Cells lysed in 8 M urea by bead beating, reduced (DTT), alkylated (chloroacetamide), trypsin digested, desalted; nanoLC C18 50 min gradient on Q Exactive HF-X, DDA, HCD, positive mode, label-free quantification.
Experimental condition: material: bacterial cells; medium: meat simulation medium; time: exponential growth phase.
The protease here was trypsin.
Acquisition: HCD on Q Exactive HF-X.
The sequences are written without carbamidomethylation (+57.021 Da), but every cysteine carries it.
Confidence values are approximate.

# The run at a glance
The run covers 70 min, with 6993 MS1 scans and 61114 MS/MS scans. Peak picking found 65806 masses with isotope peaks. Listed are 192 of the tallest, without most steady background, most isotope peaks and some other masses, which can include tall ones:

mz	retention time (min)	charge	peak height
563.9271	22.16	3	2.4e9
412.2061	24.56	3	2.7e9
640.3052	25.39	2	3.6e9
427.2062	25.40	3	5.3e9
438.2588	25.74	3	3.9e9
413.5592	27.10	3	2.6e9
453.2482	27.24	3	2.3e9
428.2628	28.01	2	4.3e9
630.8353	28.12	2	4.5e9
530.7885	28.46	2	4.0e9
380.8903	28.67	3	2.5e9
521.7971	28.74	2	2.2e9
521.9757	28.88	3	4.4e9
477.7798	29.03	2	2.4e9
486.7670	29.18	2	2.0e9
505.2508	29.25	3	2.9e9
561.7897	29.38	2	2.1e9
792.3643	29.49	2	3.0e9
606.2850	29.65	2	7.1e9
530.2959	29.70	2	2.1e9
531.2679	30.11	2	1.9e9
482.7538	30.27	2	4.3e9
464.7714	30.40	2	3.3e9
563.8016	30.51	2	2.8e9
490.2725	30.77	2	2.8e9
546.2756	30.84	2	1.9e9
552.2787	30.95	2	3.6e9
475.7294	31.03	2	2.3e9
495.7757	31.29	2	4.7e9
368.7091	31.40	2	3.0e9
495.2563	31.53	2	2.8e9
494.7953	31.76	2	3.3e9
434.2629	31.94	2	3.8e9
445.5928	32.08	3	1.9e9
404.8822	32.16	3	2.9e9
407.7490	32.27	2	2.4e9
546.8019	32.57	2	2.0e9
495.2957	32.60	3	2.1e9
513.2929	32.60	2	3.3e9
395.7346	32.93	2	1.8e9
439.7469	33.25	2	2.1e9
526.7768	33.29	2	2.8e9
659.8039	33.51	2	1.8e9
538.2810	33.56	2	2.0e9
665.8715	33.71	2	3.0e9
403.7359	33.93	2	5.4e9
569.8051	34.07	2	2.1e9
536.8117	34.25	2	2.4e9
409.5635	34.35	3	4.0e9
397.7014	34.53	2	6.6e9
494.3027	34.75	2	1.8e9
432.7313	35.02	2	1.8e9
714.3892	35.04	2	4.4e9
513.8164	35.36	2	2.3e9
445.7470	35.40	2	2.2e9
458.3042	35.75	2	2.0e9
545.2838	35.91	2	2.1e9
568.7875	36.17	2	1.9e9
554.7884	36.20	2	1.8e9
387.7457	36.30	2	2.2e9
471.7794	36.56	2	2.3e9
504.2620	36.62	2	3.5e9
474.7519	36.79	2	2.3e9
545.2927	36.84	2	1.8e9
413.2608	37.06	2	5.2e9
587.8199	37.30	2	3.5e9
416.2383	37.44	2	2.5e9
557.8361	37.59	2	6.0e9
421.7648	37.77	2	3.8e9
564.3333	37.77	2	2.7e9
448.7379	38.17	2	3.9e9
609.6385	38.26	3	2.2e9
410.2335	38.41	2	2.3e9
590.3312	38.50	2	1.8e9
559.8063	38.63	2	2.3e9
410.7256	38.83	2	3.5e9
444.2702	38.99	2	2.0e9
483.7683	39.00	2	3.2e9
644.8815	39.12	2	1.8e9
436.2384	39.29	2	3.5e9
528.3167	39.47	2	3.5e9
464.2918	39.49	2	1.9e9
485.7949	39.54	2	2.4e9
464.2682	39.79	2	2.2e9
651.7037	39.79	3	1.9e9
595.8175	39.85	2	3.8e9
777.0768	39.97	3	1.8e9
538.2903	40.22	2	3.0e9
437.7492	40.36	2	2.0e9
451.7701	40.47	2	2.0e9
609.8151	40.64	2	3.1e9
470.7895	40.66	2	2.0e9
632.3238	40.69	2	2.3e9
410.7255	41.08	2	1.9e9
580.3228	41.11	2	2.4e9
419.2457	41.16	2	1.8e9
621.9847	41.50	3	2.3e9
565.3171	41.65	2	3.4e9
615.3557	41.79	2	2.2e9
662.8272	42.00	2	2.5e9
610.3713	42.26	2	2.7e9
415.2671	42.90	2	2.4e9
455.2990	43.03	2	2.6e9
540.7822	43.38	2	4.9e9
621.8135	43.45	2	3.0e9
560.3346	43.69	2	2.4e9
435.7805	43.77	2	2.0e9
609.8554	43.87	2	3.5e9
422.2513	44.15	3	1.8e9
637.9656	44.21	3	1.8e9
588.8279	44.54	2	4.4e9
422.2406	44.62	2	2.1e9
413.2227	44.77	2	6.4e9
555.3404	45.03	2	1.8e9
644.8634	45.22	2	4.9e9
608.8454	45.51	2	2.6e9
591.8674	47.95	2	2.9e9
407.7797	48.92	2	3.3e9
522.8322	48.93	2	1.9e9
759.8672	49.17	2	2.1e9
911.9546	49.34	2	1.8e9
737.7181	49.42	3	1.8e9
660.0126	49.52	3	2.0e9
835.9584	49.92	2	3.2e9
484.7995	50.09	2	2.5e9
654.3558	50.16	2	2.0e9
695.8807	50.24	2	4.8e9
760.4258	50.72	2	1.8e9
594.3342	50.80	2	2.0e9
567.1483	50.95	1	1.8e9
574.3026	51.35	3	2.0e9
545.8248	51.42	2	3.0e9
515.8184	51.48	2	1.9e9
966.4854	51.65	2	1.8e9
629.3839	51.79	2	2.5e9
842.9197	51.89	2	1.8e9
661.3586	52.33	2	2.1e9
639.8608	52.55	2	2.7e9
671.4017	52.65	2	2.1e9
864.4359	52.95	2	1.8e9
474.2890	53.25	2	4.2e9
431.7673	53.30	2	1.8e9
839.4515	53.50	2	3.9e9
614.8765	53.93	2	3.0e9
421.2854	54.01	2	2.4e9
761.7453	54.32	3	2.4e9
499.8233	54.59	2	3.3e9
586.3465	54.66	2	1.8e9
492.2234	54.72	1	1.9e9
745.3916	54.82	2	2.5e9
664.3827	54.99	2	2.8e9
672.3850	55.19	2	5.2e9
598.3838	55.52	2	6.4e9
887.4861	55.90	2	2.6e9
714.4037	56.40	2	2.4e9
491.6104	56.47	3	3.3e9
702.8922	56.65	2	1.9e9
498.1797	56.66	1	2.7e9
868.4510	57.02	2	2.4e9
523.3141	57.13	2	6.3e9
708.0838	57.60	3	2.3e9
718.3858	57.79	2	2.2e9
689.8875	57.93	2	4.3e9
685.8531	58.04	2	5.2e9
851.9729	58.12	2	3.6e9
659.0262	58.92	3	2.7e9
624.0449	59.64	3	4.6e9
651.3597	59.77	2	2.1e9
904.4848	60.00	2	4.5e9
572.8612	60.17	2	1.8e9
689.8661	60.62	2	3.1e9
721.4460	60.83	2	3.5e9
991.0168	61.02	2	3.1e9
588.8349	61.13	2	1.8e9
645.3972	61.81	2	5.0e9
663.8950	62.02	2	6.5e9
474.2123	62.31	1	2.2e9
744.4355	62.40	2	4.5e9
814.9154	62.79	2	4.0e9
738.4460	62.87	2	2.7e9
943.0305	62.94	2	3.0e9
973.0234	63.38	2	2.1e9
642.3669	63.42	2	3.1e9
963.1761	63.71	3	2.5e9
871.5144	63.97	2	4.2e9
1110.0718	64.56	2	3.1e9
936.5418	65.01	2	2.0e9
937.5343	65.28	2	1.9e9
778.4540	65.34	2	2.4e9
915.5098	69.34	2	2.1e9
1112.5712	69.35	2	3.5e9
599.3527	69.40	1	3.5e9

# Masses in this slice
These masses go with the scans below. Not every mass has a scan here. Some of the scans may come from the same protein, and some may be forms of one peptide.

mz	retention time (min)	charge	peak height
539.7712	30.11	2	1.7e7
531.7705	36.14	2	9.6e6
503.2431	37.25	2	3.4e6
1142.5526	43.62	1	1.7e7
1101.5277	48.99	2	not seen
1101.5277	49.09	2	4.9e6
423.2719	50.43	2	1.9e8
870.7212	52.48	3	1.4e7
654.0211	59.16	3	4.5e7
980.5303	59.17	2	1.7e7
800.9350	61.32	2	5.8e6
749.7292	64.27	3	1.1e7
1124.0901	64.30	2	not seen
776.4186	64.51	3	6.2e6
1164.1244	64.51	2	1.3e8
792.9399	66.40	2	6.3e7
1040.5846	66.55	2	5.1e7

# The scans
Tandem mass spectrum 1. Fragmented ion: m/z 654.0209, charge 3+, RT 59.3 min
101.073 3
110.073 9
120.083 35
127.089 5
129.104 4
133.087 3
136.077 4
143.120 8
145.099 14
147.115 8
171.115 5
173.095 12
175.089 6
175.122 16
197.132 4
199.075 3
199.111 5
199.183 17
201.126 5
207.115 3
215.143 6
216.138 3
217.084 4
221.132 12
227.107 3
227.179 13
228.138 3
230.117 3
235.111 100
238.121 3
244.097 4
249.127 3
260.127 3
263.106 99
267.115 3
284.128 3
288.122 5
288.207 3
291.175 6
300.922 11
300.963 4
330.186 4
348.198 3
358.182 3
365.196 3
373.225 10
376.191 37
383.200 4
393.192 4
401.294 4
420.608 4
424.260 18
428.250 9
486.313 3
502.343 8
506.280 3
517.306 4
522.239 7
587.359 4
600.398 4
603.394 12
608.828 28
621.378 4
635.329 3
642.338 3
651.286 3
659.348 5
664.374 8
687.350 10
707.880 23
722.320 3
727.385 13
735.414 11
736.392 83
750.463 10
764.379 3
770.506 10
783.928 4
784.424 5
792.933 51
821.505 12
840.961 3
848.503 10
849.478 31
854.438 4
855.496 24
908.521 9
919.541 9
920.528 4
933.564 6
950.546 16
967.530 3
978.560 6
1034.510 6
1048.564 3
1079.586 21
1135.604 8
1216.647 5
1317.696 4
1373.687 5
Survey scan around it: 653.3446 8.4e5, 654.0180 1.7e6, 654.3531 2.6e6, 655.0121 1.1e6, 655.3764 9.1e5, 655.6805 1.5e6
Assignments:
H immonium: 110.073
F immonium: 120.083
int(LG-CO): 143.120
int(LG): 171.115
y1: 175.122
int(TL-H2O): 197.132
int(PT): 199.111
int(LL-CO): 199.183
int(TL): 215.143
int(FT-CO): 221.132
int(LL): 227.179
a2: 235.111
int(FT): 249.127
b2: 263.106
int(HE): 267.115
y2: 288.207
a3: 348.198
b3-H2O: 358.182
b3: 376.191
int(GPTH): 393.192
y3: 401.294
y4: 502.343
y5: 603.394
y10²⁺: 608.828
y11²⁺: 659.348
y12²⁺: 707.880
y13-H2O²⁺: 727.385
y13²⁺: 736.392
y6: 750.463
y14-H2O²⁺: 783.928
y14-NH3²⁺: 784.424
y14²⁺: 792.933
y7: 821.505
y15-NH3²⁺: 840.961
y15²⁺: 849.478
y8: 950.546
y9: 1079.586
y10: 1216.647
y11: 1317.696
Ranked matches:
- DFLLGPTHEEAFTTLIR	very high

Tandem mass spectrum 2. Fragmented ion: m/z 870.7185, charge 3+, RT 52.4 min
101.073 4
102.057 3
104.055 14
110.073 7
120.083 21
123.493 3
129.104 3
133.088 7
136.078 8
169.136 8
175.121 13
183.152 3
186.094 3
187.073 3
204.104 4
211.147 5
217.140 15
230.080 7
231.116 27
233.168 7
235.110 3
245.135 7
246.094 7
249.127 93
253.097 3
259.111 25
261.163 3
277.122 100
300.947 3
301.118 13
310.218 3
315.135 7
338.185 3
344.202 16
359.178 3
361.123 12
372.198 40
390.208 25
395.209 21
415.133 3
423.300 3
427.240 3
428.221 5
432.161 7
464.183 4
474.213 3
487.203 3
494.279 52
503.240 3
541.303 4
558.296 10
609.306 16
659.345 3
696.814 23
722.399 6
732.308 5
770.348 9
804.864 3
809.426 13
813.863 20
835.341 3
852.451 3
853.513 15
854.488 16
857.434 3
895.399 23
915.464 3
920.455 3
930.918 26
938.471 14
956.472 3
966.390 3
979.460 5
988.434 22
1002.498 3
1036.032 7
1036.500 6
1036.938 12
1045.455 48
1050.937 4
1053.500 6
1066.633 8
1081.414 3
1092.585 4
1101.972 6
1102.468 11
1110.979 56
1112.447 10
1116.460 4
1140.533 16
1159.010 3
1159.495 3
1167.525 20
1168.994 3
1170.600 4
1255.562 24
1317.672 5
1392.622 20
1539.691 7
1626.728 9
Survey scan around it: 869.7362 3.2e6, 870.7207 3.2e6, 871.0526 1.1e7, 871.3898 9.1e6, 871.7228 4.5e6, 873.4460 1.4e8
Assignments:
a1: 102.057
M immonium: 104.055
H immonium: 110.073
F immonium: 120.083
Y immonium: 136.078
y1: 175.121
int(IM-CO): 217.140
int(ND): 230.080
int(FI-CO): 233.168
int(AY): 235.110
int(IM): 245.135
int(MN): 246.094
a2: 249.127
int(HD): 253.097
b2-H2O: 259.111
int(FI): 261.163
b2: 277.122
int(NDA): 301.118
y2: 338.185
int(IMN): 359.178
int(MND): 361.123
b3-H2O: 372.198
b3: 390.208
y3: 395.209
int(MNDA): 432.161
int(NDAY): 464.183
int(SFHD): 487.203
y4: 494.279
b4-H2O: 503.240
y5: 609.306
y12²⁺: 696.814
y6: 722.399
b6-H2O: 732.308
y13²⁺: 770.348
y14-H2O²⁺: 804.864
y7: 809.426
y14²⁺: 813.863
y15²⁺: 895.399
y8-H2O: 920.455
y16²⁺: 930.918
y8: 938.471
y17²⁺: 988.434
y18-NH3²⁺: 1036.938
y18²⁺: 1045.455
y9: 1053.500
y19-H2O²⁺: 1101.972
y19-NH3²⁺: 1102.468
y19²⁺: 1110.979
y10: 1140.533
y20-NH3²⁺: 1159.010
y20²⁺: 1167.525
y11: 1255.562
y12: 1392.622
y13: 1539.691
y14: 1626.728
Ranked matches:
- EFIMNDAYSFHDSDESLDVGYR	very high
Further peaks fit a co-eluting peptide: DAQLLLEDIGGKENISAVTHCATR (3+), giving b2 187.073, b3 315.135, b4 428.221, b5 541.303, y8 915.464, y9 1002.498

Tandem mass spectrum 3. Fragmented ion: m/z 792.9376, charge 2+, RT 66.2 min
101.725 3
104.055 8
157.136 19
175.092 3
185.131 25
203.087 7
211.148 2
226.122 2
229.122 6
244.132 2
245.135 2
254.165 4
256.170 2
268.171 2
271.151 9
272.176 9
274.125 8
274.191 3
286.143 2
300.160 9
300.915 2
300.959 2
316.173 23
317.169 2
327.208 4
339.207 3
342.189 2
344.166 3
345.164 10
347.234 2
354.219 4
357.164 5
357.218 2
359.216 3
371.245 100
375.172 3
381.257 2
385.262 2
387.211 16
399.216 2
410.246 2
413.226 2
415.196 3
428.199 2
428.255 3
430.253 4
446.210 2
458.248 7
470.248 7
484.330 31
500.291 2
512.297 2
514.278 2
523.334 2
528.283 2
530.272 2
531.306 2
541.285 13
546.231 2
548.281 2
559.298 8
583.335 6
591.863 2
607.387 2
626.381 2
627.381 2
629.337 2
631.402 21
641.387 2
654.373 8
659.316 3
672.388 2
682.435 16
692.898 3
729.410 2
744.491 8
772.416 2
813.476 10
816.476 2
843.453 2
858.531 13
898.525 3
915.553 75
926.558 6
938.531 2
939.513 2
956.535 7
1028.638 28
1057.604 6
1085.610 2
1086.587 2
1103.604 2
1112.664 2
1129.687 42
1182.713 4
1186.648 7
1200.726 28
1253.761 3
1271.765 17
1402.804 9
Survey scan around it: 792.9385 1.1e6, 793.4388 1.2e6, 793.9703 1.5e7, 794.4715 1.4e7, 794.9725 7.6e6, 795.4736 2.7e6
Assignments:
M immonium: 104.055
b2: 229.122
y2-H2O: 254.165
y2: 272.176
b3: 300.160
y3: 385.262
b6: 659.316
y6: 682.435
y7: 813.476
y8: 926.558
y9: 1057.604
y10: 1186.648
Ranked matches:
- IDAVEMLMPSLLPR	high

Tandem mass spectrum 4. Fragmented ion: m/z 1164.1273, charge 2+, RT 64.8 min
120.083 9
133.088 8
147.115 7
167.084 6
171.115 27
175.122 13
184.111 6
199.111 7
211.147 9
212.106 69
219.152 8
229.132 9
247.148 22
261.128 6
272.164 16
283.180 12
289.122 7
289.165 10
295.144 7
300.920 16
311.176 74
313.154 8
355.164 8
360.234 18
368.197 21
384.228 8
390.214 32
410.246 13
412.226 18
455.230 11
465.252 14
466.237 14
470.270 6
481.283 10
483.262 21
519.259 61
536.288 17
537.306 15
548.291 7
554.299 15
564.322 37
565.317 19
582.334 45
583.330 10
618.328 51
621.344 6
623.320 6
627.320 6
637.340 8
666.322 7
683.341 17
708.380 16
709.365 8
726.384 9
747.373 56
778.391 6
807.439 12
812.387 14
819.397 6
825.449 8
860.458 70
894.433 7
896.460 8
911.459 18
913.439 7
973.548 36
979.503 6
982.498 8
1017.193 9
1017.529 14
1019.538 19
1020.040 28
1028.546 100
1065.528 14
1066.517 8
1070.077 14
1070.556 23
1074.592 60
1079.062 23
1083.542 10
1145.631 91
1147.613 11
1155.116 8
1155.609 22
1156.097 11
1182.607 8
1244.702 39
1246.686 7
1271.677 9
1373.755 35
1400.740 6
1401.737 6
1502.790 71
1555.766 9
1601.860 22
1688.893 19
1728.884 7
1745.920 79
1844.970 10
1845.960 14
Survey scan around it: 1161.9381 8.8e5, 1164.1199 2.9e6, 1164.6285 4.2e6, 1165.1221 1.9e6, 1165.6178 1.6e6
Assignments:
b2: 171.115
y1: 175.122
int(PN-CO): 184.111
int(TP): 199.111
int(PN): 212.106
b3: 272.164
y2: 289.165
int(TPN-H2O): 295.144
int(PNV): 311.176
int(TPN): 313.154
int(PNVG): 368.197
y3: 390.214
int(TPNV): 412.226
int(PNVGS): 455.230
b5-H2O: 465.252
b5-NH3: 466.237
b5: 483.262
y4: 519.259
int(PNVGSV): 554.299
b6-H2O: 564.322
b6: 582.334
y5: 618.328
b7-H2O: 621.344
b8-H2O: 708.380
b8-NH3: 709.365
b8: 726.384
y6: 747.373
b9-H2O: 807.439
b9: 825.449
y7: 860.458
y8: 973.548
y19-H2O²⁺: 1019.538
y19-NH3²⁺: 1020.040
y19²⁺: 1028.546
b11-H2O: 1065.528
b11-NH3: 1066.517
y20-NH3²⁺: 1070.556
y9: 1074.592
y20²⁺: 1079.062
b11: 1083.542
y10: 1145.631
precursor-H2O²⁺: 1155.116
precursor-NH3²⁺: 1155.609
b12: 1182.607
y11: 1244.702
y12: 1373.755
y13: 1502.790
y14: 1601.860
y15: 1688.893
y16-NH3: 1728.884
y16: 1745.920
y17: 1844.970
y17 M+1: 1845.960
Ranked matches:
- VATPNVGSVEEVATLLEVETNR	very high

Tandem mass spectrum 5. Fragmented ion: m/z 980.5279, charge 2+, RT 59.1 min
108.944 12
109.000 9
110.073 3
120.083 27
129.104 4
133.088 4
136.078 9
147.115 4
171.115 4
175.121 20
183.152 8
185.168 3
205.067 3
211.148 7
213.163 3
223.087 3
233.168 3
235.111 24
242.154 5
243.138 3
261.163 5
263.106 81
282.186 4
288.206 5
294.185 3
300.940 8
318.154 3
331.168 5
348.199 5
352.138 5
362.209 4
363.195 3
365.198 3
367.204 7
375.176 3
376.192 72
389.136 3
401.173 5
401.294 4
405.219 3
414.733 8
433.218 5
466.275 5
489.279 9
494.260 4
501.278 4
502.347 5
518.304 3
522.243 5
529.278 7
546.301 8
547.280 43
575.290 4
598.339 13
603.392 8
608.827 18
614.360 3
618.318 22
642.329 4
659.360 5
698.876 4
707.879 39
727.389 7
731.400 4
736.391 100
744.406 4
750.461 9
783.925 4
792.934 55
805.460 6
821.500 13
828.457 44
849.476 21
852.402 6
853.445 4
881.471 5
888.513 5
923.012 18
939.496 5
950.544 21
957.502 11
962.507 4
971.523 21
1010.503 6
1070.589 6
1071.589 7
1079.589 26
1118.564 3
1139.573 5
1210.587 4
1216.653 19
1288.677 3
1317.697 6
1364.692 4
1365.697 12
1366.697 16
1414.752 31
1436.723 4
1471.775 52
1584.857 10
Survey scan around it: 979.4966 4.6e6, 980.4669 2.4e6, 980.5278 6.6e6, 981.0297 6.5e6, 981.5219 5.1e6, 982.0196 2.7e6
The same neutral mass as scan 1, at another charge and at about the same time. Recurring here: scan 1's y9, y10, y10²⁺, y11, y12²⁺, y13²⁺, y14²⁺ and y15²⁺.
Assignments:
H immonium: 110.073
F immonium: 120.083
int(LG): 171.115
y1: 175.121
int(FL-CO): 233.168
a2: 235.111
int(FL): 261.163
b2: 263.106
y2: 288.206
a3: 348.199
b3: 376.192
y3: 401.294
b4: 489.279
y4: 502.347
a5: 518.304
b5: 546.301
y5: 603.392
y10²⁺: 608.827
y12-H2O²⁺: 698.876
y12²⁺: 707.879
y13-H2O²⁺: 727.389
y13²⁺: 736.391
b7: 744.406
y6: 750.461
y14-H2O²⁺: 783.925
y14²⁺: 792.934
y7: 821.500
y15²⁺: 849.476
b8: 881.471
y16²⁺: 923.012
y8: 950.544
precursor-H2O²⁺: 971.523
b9: 1010.503
y9: 1079.589
b11: 1210.587
y10: 1216.653
y11: 1317.697
y12: 1414.752
y13: 1471.775
y14: 1584.857
Ranked matches:
- DFLLGPTHEEAFTTLIR	very high
Further peaks fit a co-eluting peptide: DFIQANYTEYTGDDSFLEPIAPSTDK (3+), giving y1 147.115, y3 363.195, y5 547.280, b5 575.290, y6 618.318, y7 731.400, y8 828.457, b7 852.402, y9 957.502, y10 1070.589

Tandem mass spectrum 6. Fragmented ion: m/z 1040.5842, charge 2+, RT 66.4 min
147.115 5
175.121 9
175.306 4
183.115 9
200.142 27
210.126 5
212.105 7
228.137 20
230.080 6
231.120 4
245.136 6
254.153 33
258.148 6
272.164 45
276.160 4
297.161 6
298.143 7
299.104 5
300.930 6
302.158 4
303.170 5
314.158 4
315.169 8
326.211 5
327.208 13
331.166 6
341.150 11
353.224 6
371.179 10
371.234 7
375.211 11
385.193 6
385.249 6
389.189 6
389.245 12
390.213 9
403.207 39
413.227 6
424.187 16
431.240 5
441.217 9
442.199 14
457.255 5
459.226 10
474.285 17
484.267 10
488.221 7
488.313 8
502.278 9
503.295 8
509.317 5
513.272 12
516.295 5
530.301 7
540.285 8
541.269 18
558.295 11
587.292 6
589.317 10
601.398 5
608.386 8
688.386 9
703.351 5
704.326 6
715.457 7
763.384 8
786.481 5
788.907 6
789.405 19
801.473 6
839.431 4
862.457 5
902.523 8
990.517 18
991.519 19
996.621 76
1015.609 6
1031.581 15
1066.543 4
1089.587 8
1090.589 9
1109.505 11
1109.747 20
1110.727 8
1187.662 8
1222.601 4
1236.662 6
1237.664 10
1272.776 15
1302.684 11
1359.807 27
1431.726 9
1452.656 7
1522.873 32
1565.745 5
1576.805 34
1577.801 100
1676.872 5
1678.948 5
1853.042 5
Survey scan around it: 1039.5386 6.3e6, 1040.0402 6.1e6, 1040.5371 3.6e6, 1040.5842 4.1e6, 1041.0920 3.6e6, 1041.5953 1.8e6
Assignments:
y1: 147.115
a2: 200.142
b2-H2O: 210.126
b2: 228.137
y2-H2O: 258.148
y2: 276.160
b3-H2O: 297.161
b3-NH3: 298.143
b3: 315.169
int(NLV): 327.208
int(VSSG): 331.166
y3-H2O: 371.234
y3: 389.245
b5-H2O: 441.217
b5-NH3: 442.199
b5: 459.226
y4: 488.313
int(PLANL): 509.317
a6: 530.301
b6-H2O: 540.285
b6-NH3: 541.269
b6: 558.295
y5: 601.398
int(PLANLV): 608.386
b7-H2O: 703.351
b7-NH3: 704.326
y7: 786.481
y9: 996.621
precursor-H2O²⁺: 1031.581
b10-H2O: 1066.543
y11: 1272.776
y12: 1359.807
y13: 1522.873
y15: 1678.948
y17: 1853.042
Ranked matches:
- QVSSGVYSYLPLANLVLEK	very high
Further peaks fit a co-eluting peptide: ASIMVPNEFVGAVMEISQR (2+), giving y1 175.121, b3 272.164, y3 390.213, b4 403.207, b5 502.278, y6 763.384, y7 862.457, y9 990.517, y10 1089.587, y11 1236.662, y14 1576.805

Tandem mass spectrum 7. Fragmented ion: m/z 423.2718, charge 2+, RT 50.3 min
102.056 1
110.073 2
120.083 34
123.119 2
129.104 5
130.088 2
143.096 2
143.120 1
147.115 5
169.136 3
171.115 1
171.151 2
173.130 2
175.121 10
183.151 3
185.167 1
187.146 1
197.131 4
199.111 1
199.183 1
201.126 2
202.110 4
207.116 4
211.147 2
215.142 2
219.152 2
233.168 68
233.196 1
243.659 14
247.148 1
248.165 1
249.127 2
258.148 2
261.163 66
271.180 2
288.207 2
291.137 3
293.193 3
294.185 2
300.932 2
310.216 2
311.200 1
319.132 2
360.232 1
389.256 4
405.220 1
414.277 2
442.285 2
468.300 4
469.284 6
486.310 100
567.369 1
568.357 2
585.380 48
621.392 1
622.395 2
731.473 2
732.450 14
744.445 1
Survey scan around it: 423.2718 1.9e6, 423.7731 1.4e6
Assignments:
F immonium: 120.083
int(VP-CO): 169.136
int(PT-CO): 171.115
y1: 175.121
int(TL-CO): 187.146
int(VP): 197.131
int(PT): 199.111
int(TL): 215.142
int(FV-CO): 219.152
a2: 233.168
y4²⁺: 243.659
int(FV): 247.148
b2: 261.163
y2-NH3: 271.180
y2: 288.207
y5²⁺: 293.193
b3: 360.232
y3: 389.256
y4-H2O: 468.300
y4-NH3: 469.284
y4: 486.310
y5-H2O: 567.369
y5-NH3: 568.357
y5: 585.380
y6: 732.450
Ranked matches:
- LFVPTLR	very high

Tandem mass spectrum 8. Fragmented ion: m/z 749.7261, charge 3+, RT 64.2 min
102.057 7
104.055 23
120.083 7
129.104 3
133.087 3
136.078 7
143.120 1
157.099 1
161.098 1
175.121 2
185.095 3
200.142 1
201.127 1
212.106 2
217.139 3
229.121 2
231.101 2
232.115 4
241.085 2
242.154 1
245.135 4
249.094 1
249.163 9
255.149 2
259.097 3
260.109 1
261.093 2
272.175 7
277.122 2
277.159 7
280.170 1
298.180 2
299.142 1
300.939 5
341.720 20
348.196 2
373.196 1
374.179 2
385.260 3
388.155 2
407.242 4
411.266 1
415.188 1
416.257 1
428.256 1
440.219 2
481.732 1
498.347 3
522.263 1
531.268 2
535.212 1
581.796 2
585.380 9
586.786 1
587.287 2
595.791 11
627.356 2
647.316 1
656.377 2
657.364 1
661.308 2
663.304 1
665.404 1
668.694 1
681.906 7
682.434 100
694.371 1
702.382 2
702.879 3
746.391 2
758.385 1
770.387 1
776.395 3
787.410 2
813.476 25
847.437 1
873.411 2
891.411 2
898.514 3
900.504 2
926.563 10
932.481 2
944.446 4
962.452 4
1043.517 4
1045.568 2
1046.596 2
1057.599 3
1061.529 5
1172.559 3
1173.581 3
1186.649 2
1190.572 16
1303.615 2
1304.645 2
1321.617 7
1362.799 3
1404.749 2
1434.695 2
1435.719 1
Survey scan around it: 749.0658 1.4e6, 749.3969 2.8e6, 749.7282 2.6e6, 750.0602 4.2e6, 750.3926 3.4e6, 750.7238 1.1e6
Compared with scan 3, this peptide measures about 662.30 Da heavier. Shared peaks include that scan's y2, y3, y6, y7, y8, y9 and y10. Moved by the same mass: scan 3's b3 to 962.452 (b8 here), b6 to 1321.617 (b11 here).
Assignments:
a1: 102.057
M immonium: 104.055
F immonium: 120.083
int(PS-CO): 157.099
y1: 175.121
int(PS): 185.095
int(SL): 201.127
int(ML-CO): 217.139
int(ID): 229.121
a2: 231.101
b2-H2O: 241.085
int(ML): 245.135
y2-NH3: 255.149
b2: 259.097
int(EM): 261.093
y2: 272.175
int(EF): 277.122
int(PSL-H2O): 280.170
int(PSL): 298.180
y6²⁺: 341.720
int(EML): 374.179
y3: 385.260
b3-H2O: 388.155
y7²⁺: 407.242
int(PSLL): 411.266
int(DAVE): 415.188
int(KIDA): 428.256
b8²⁺: 481.732
y4: 498.347
b9-H2O²⁺: 522.263
b9²⁺: 531.268
b4: 535.212
y5: 585.380
b10-H2O²⁺: 586.786
b10-H2O²⁺ M+1: 587.287
b10²⁺: 595.791
b11²⁺: 661.308
b5: 663.304
y6-NH3: 665.404
y6: 682.434
b6-H2O: 758.385
b6: 776.395
y7: 813.476
b7-H2O: 873.411
y8: 926.563
b8-H2O: 944.446
b8: 962.452
b9-H2O: 1043.517
y9: 1057.599
b9: 1061.529
b10-H2O: 1172.559
y10: 1186.649
b10: 1190.572
b11-H2O: 1303.615
b11: 1321.617
b12: 1434.695
Ranked matches:
- EEFEKIDAVEMLMPSLLPR	very high

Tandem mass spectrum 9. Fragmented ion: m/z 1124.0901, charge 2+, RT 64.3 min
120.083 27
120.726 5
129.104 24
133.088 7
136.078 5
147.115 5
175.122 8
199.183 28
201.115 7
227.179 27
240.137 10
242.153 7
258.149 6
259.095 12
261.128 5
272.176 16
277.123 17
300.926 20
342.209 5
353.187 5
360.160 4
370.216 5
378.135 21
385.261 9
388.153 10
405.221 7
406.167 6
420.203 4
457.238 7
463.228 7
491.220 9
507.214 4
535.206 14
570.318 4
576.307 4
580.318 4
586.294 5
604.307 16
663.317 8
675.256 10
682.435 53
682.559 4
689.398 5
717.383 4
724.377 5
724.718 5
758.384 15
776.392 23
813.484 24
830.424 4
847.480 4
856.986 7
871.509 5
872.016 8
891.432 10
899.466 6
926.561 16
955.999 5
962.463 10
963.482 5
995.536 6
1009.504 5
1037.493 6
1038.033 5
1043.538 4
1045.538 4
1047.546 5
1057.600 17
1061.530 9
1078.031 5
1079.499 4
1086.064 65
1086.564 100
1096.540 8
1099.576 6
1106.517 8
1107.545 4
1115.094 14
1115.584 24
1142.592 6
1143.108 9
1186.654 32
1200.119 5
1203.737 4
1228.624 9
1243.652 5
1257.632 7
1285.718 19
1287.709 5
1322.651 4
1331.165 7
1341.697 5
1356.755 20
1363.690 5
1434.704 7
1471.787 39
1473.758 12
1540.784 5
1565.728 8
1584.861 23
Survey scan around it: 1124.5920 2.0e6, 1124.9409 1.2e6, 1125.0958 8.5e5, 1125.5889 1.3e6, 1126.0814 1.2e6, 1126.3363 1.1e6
Same neutral mass as scan 8, at another charge and at about the same time. Recurring here: scan 8's y1, y2, y3, y6, y7, y8, y9 and y10.
Assignments:
F immonium: 120.083
y1: 175.122
b2: 259.095
y2: 272.176
y3: 385.261
b3-H2O: 388.153
int(FEK): 405.221
b3: 406.167
a4: 507.214
b4: 535.206
y6: 682.435
b6-H2O: 758.384
b6: 776.392
y7: 813.484
y15²⁺: 856.986
y8: 926.561
b8: 962.463
y9: 1057.600
b9: 1061.530
precursor-H2O²⁺: 1115.094
precursor-NH3²⁺: 1115.584
y10: 1186.654
y11: 1285.718
y12: 1356.755
b12: 1434.704
y13: 1471.787
y14: 1584.861
Ranked matches:
- EEFEKIDAVEMLMPSLLPR	very high

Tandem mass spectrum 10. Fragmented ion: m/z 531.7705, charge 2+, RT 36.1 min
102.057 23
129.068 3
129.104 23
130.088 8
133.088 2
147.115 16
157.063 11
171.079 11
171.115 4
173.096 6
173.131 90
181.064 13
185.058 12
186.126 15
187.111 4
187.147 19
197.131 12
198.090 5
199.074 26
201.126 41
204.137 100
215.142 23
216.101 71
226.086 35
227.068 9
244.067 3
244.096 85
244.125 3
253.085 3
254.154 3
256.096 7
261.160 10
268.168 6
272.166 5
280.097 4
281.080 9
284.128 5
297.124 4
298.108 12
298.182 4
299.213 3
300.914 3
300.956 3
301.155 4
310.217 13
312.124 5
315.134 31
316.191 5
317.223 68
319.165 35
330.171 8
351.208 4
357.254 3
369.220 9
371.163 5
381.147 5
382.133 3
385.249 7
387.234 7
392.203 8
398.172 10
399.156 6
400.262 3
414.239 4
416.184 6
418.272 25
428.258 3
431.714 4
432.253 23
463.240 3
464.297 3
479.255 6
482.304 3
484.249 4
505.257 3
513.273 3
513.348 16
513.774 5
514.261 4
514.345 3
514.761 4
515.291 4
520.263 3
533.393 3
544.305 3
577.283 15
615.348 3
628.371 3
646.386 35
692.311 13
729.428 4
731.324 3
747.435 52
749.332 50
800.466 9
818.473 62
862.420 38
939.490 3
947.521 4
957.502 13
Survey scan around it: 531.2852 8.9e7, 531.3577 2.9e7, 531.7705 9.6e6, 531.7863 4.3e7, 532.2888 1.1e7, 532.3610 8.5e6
Assignments:
y1-H2O: 129.104
y1-NH3: 130.088
y1: 147.115
a2: 173.131
y2-H2O: 186.126
y2-NH3: 187.111
b2: 201.126
y2: 204.137
y3: 261.160
y4: 392.203
y10²⁺: 431.714
y5: 463.240
y11-H2O²⁺: 479.255
y6: 520.263
y7: 577.283
y8: 692.311
y9-H2O: 731.324
y9: 749.332
y10: 862.420
y11-H2O: 957.502
Ranked matches:
- SIIGDGGAMGGK	high
Further peaks fit a co-eluting peptide: NEATITLDGK (2+), giving b2 244.096, b3 315.134, y3 319.165, b4 416.184, y4 432.253, y6 646.386, y7 747.435, y8 818.473, y9 947.521

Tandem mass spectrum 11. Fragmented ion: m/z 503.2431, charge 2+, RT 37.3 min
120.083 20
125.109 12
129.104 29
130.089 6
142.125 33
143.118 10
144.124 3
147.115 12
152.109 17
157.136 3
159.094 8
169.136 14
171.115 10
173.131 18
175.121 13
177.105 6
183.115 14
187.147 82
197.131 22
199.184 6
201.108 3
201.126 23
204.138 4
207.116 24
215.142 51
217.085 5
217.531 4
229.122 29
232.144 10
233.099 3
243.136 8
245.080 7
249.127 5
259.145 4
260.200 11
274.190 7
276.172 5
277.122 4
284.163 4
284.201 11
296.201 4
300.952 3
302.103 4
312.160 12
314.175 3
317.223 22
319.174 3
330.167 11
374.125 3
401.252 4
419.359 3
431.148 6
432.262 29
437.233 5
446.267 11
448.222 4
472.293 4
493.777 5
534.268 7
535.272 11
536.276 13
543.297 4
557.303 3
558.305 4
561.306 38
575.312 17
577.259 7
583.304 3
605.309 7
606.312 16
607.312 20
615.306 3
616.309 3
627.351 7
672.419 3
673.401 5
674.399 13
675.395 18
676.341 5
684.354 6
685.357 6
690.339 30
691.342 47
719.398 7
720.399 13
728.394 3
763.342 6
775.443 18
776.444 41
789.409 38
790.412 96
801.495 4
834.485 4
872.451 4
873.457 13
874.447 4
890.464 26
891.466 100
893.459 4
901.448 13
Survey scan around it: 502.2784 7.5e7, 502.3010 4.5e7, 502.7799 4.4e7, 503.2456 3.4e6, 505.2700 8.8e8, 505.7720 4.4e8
Assignments:
W immonium: 159.094
y1: 175.121
a2: 215.142
y2: 232.144
b2: 243.136
y3: 319.174
y4: 448.222
y5: 577.259
y6: 763.342
Ranked matches:
- ELWEESGR	high

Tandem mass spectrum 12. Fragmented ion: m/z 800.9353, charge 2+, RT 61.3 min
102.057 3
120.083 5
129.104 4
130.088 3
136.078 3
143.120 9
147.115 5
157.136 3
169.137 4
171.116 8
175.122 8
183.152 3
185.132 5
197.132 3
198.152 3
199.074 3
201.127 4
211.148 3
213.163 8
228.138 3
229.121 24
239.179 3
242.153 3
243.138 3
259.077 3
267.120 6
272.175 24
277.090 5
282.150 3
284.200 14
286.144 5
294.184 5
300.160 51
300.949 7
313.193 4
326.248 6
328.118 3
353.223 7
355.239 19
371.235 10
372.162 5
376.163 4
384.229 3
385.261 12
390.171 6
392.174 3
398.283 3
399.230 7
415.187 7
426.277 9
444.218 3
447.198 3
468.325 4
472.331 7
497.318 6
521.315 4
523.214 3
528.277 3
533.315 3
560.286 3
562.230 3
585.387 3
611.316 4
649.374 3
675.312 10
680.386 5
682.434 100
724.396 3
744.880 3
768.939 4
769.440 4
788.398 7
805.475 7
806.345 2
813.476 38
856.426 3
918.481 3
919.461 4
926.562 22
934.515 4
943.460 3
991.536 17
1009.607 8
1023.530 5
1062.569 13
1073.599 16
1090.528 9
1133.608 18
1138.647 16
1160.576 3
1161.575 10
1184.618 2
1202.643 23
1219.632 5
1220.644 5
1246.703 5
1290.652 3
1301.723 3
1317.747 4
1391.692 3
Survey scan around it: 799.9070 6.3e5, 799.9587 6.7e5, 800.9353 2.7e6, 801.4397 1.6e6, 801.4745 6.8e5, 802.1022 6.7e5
Against scan 3, the neutral mass is about 16.00 Da heavier. Shared peaks include that scan's b2, b3, y2, y3, y6, y7 and y8. Shifted by that mass: scan 3's b6 to 675.312, y9 to 1073.599, y10 to 1202.643.
Assignments:
E immonium: 102.057
int(AV-CO): 143.120
int(AV): 171.116
y1: 175.122
int(LP-CO): 183.152
a2: 201.127
int(LP): 211.148
b2: 229.121
int(EM[+15.9949]-H2O): 259.077
y2: 272.175
int(EM[+15.9949]): 277.090
b3-H2O: 282.150
int(DAV): 286.144
b3: 300.160
a4: 371.235
y3: 385.261
int(M[+15.9949]LM): 392.174
b4: 399.230
int(DAVE): 415.187
int(AVEM[+15.9949]): 447.198
b5: 528.277
b6-CH4SO: 611.316
b6: 675.312
y6: 682.434
b7-CH4SO: 724.396
precursor-CH4SO²⁺: 768.939
precursor-CH4SO²⁺ M+1: 769.440
b7: 788.398
y7: 813.476
y8: 926.562
y9-CH4SO: 1009.607
y9: 1073.599
y10-CH4SO: 1138.647
y10: 1202.643
y11: 1301.723
Ranked matches:
- IDAVEM[+15.9949]LMPSLLPR	very high

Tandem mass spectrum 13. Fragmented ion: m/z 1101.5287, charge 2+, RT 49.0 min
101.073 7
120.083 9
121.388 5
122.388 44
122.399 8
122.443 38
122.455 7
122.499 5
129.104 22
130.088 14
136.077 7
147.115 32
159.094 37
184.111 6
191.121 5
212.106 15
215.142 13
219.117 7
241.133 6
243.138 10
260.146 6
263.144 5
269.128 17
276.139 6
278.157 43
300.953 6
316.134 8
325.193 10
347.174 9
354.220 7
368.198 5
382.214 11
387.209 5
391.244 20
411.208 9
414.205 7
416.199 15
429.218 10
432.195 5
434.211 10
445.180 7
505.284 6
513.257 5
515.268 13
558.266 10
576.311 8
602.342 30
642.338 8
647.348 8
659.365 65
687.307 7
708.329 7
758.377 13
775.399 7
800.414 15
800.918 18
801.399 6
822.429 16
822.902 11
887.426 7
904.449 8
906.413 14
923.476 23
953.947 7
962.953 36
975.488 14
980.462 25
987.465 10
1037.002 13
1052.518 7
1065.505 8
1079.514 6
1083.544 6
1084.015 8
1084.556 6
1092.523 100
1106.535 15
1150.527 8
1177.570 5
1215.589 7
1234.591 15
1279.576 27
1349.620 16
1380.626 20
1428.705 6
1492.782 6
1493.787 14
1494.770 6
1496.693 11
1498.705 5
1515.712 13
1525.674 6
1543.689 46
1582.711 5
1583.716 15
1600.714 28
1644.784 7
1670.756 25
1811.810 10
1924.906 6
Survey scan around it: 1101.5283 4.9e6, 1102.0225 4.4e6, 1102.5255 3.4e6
Against scan 11, this peptide measures about 1196.57 Da heavier. Recurring here: that scan's b2. Shifted by that mass: that scan's y2 to 1428.705 (y12 here), y4 to 1644.784 (y14 here).
Assignments:
y1-H2O: 129.104
y1-NH3: 130.088
Y immonium: 136.077
y1: 147.115
W immonium: 159.094
int(PN-CO): 184.111
int(PN): 212.106
a2: 215.142
b2: 243.138
y2-H2O: 260.146
int(GPN): 269.128
y2: 278.157
int(WE): 316.134
int(PNL): 325.193
int(GPNL): 382.214
y3: 391.244
b3-H2O: 411.208
b3: 429.218
int(YGPN): 432.195
int(WEE): 445.180
y4: 505.284
b4: 558.266
y5: 602.342
y6-NH3: 642.338
y6: 659.365
b5: 687.307
y13²⁺: 758.377
y7: 822.429
y14²⁺: 822.902
y15²⁺: 887.426
b15²⁺: 906.413
y8: 923.476
b16-H2O²⁺: 953.947
b16²⁺: 962.953
y16²⁺: 980.462
b8: 987.465
y17²⁺: 1037.002
y9: 1052.518
precursor-H2O²⁺: 1092.523
b9: 1150.527
y10: 1215.589
b10: 1279.576
b11: 1380.626
y12: 1428.705
y13-NH3: 1498.705
b12-H2O: 1525.674
b12: 1543.689
b13-H2O: 1582.711
b13: 1600.714
y14: 1644.784
b15: 1811.810
b16: 1924.906
Ranked matches:
- ELWEESGRYETYGPNLMK	very high

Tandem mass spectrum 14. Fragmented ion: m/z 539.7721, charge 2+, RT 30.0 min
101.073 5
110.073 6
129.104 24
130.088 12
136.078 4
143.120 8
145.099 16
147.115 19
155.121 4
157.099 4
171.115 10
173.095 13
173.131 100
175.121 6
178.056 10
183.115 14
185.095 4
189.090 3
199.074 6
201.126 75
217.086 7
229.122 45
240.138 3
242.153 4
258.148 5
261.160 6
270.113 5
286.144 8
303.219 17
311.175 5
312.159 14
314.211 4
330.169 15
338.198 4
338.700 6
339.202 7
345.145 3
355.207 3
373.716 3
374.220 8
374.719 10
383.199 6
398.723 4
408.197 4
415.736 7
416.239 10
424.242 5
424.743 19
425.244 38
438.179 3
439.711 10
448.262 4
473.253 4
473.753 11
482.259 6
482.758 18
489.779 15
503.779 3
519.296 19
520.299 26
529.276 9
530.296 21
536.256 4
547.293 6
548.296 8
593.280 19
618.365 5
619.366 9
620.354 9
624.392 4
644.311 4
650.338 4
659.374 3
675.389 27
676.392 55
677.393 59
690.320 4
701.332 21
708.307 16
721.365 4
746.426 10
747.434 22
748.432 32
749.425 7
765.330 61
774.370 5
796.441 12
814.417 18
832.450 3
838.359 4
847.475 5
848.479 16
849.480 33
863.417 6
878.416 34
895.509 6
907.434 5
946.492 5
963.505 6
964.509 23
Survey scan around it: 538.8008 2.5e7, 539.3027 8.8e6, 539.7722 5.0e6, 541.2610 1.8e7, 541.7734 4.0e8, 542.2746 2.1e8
Against scan 10, this peptide measures about 16.00 Da heavier. Recurring here: scan 10's b2, y1 and y3. Moved by the same mass: that scan's y4 to 408.197, y6 to 536.256, y7 to 593.280, y8 to 708.307, y9 to 765.330.
Assignments:
y1-H2O: 129.104
y1-NH3: 130.088
y1: 147.115
a2: 173.131
b2-H2O: 183.115
b2: 201.126
y3: 261.160
int(IGD): 286.144
b3: 314.211
y4: 408.197
y10²⁺: 439.711
y6: 536.256
y7: 593.280
y8-CH4SO: 644.311
y9-CH4SO: 701.332
y8: 708.307
y9: 765.330
y10-CH4SO: 814.417
y10: 878.416
Ranked matches:
- SIIGDGGAM[+15.9949]GGK	very high

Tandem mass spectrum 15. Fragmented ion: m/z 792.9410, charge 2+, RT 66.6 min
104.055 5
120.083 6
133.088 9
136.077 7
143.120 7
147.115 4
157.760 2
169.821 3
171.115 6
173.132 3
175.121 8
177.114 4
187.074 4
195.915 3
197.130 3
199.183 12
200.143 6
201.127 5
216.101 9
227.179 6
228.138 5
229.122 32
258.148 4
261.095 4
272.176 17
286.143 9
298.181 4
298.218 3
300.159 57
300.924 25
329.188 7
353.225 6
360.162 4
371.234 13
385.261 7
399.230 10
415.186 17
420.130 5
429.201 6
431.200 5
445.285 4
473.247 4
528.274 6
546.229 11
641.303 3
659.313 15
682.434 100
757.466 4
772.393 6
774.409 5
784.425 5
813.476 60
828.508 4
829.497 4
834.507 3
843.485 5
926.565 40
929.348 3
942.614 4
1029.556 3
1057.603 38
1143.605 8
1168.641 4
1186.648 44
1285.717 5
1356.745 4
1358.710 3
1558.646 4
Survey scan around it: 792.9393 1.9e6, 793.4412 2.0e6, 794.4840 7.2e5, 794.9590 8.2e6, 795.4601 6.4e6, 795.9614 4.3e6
Same precursor as scan 3 and at about the same time. The peaks in common include that scan's b6, y2, y3, y6, y7, y8, y9 and y10.
Assignments:
M immonium: 104.055
int(AV-CO): 143.120
int(AV): 171.115
y1: 175.121
int(DA): 187.074
int(LL-CO): 199.183
a2: 201.127
int(LL): 227.179
b2: 229.122
int(EM): 261.095
y2: 272.176
int(DAV): 286.143
int(PSL): 298.181
b3: 300.159
int(VEM): 360.162
a4: 371.234
y3: 385.261
b4: 399.230
int(DAVE): 415.186
int(AVEM): 431.200
int(VEML): 473.247
b5: 528.274
b6-H2O: 641.303
b6: 659.313
y6: 682.434
b7: 772.393
precursor-NH3²⁺: 784.425
y7: 813.476
y8: 926.565
y9: 1057.603
y10-H2O: 1168.641
y10: 1186.648
y11: 1285.717
y12: 1356.745
Ranked matches:
- IDAVEMLMPSLLPR	very high

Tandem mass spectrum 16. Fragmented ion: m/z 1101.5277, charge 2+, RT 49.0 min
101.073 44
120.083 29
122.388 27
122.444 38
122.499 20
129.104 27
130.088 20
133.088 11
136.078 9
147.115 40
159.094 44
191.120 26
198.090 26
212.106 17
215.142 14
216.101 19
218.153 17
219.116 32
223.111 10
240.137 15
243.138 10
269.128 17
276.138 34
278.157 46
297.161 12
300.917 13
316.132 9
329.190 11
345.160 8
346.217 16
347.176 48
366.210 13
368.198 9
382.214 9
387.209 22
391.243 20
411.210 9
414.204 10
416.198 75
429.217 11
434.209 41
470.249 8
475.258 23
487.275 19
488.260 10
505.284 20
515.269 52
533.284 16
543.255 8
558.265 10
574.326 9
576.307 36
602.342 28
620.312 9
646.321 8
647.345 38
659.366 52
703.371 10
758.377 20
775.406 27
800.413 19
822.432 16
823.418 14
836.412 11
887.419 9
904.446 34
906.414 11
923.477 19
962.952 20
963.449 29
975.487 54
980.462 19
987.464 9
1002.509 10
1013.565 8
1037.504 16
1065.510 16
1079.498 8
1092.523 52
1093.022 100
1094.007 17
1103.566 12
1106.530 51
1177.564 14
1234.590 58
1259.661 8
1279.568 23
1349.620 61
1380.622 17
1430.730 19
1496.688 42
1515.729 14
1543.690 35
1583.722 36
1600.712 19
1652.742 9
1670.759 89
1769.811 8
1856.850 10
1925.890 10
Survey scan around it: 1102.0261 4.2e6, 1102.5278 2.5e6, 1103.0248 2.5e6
Same precursor as scan 13 and at about the same time. The peaks in common include that scan's y4, y5, y6, y7, y8, y13²⁺, y15²⁺ and y16²⁺.
Assignments:
y1-H2O: 129.104
y1-NH3: 130.088
Y immonium: 136.078
y1: 147.115
W immonium: 159.094
a2: 215.142
b2: 243.138
int(GPN): 269.128
y2: 278.157
int(GPNL): 382.214
y3: 391.243
b3-H2O: 411.210
b3: 429.217
y4-H2O: 487.275
y4-NH3: 488.260
y4: 505.284
b4: 558.265
y5: 602.342
y6: 659.366
y13²⁺: 758.377
y7: 822.432
y15²⁺: 887.419
b15²⁺: 906.414
y8: 923.477
b16²⁺: 962.952
b16²⁺ M+1: 963.449
y16²⁺: 980.462
b8: 987.464
precursor-H2O²⁺: 1092.523
precursor-NH3²⁺: 1093.022
b10: 1279.568
b11: 1380.622
y13: 1515.729
b12: 1543.690
b13: 1600.712
Ranked matches:
- ELWEESGRYETYGPNLMK	very high

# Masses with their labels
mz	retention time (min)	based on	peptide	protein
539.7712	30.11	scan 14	SIIGDGGAM[+15.9949]GGK	proS
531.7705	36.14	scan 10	SIIGDGGAMGGK	proS
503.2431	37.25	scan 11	ELWEESGR	proS
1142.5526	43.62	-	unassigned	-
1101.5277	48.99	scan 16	ELWEESGRYETYGPNLMK	proS
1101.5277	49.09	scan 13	ELWEESGRYETYGPNLMK	proS
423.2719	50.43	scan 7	LFVPTLR	proS
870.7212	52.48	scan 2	EFIMNDAYSFHDSDESLDVGYR	proS
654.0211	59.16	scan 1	DFLLGPTHEEAFTTLIR	proS
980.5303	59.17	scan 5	DFLLGPTHEEAFTTLIR	proS
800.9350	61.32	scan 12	IDAVEM[+15.9949]LMPSLLPR	proS
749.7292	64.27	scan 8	EEFEKIDAVEMLMPSLLPR	proS
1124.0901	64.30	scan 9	EEFEKIDAVEMLMPSLLPR	proS
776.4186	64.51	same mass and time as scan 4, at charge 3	VATPNVGSVEEVATLLEVETNR	proS
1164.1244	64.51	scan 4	VATPNVGSVEEVATLLEVETNR	proS
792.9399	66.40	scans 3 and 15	IDAVEMLMPSLLPR	proS
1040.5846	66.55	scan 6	QVSSGVYSYLPLANLVLEK	proS

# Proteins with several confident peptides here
- Scans 1, 2, 3, 4, 5, 6, 7, 8, 9, 10, 11, 12, 13, 14, 15 and 16: 10 peptides of Proline--tRNA ligase (proS, A0A7Z8G4K5). These scans cover residues 6-12, 34-52, 59-95, 103-119, 154-175, 194-205 and 255-276 of its 568 residues.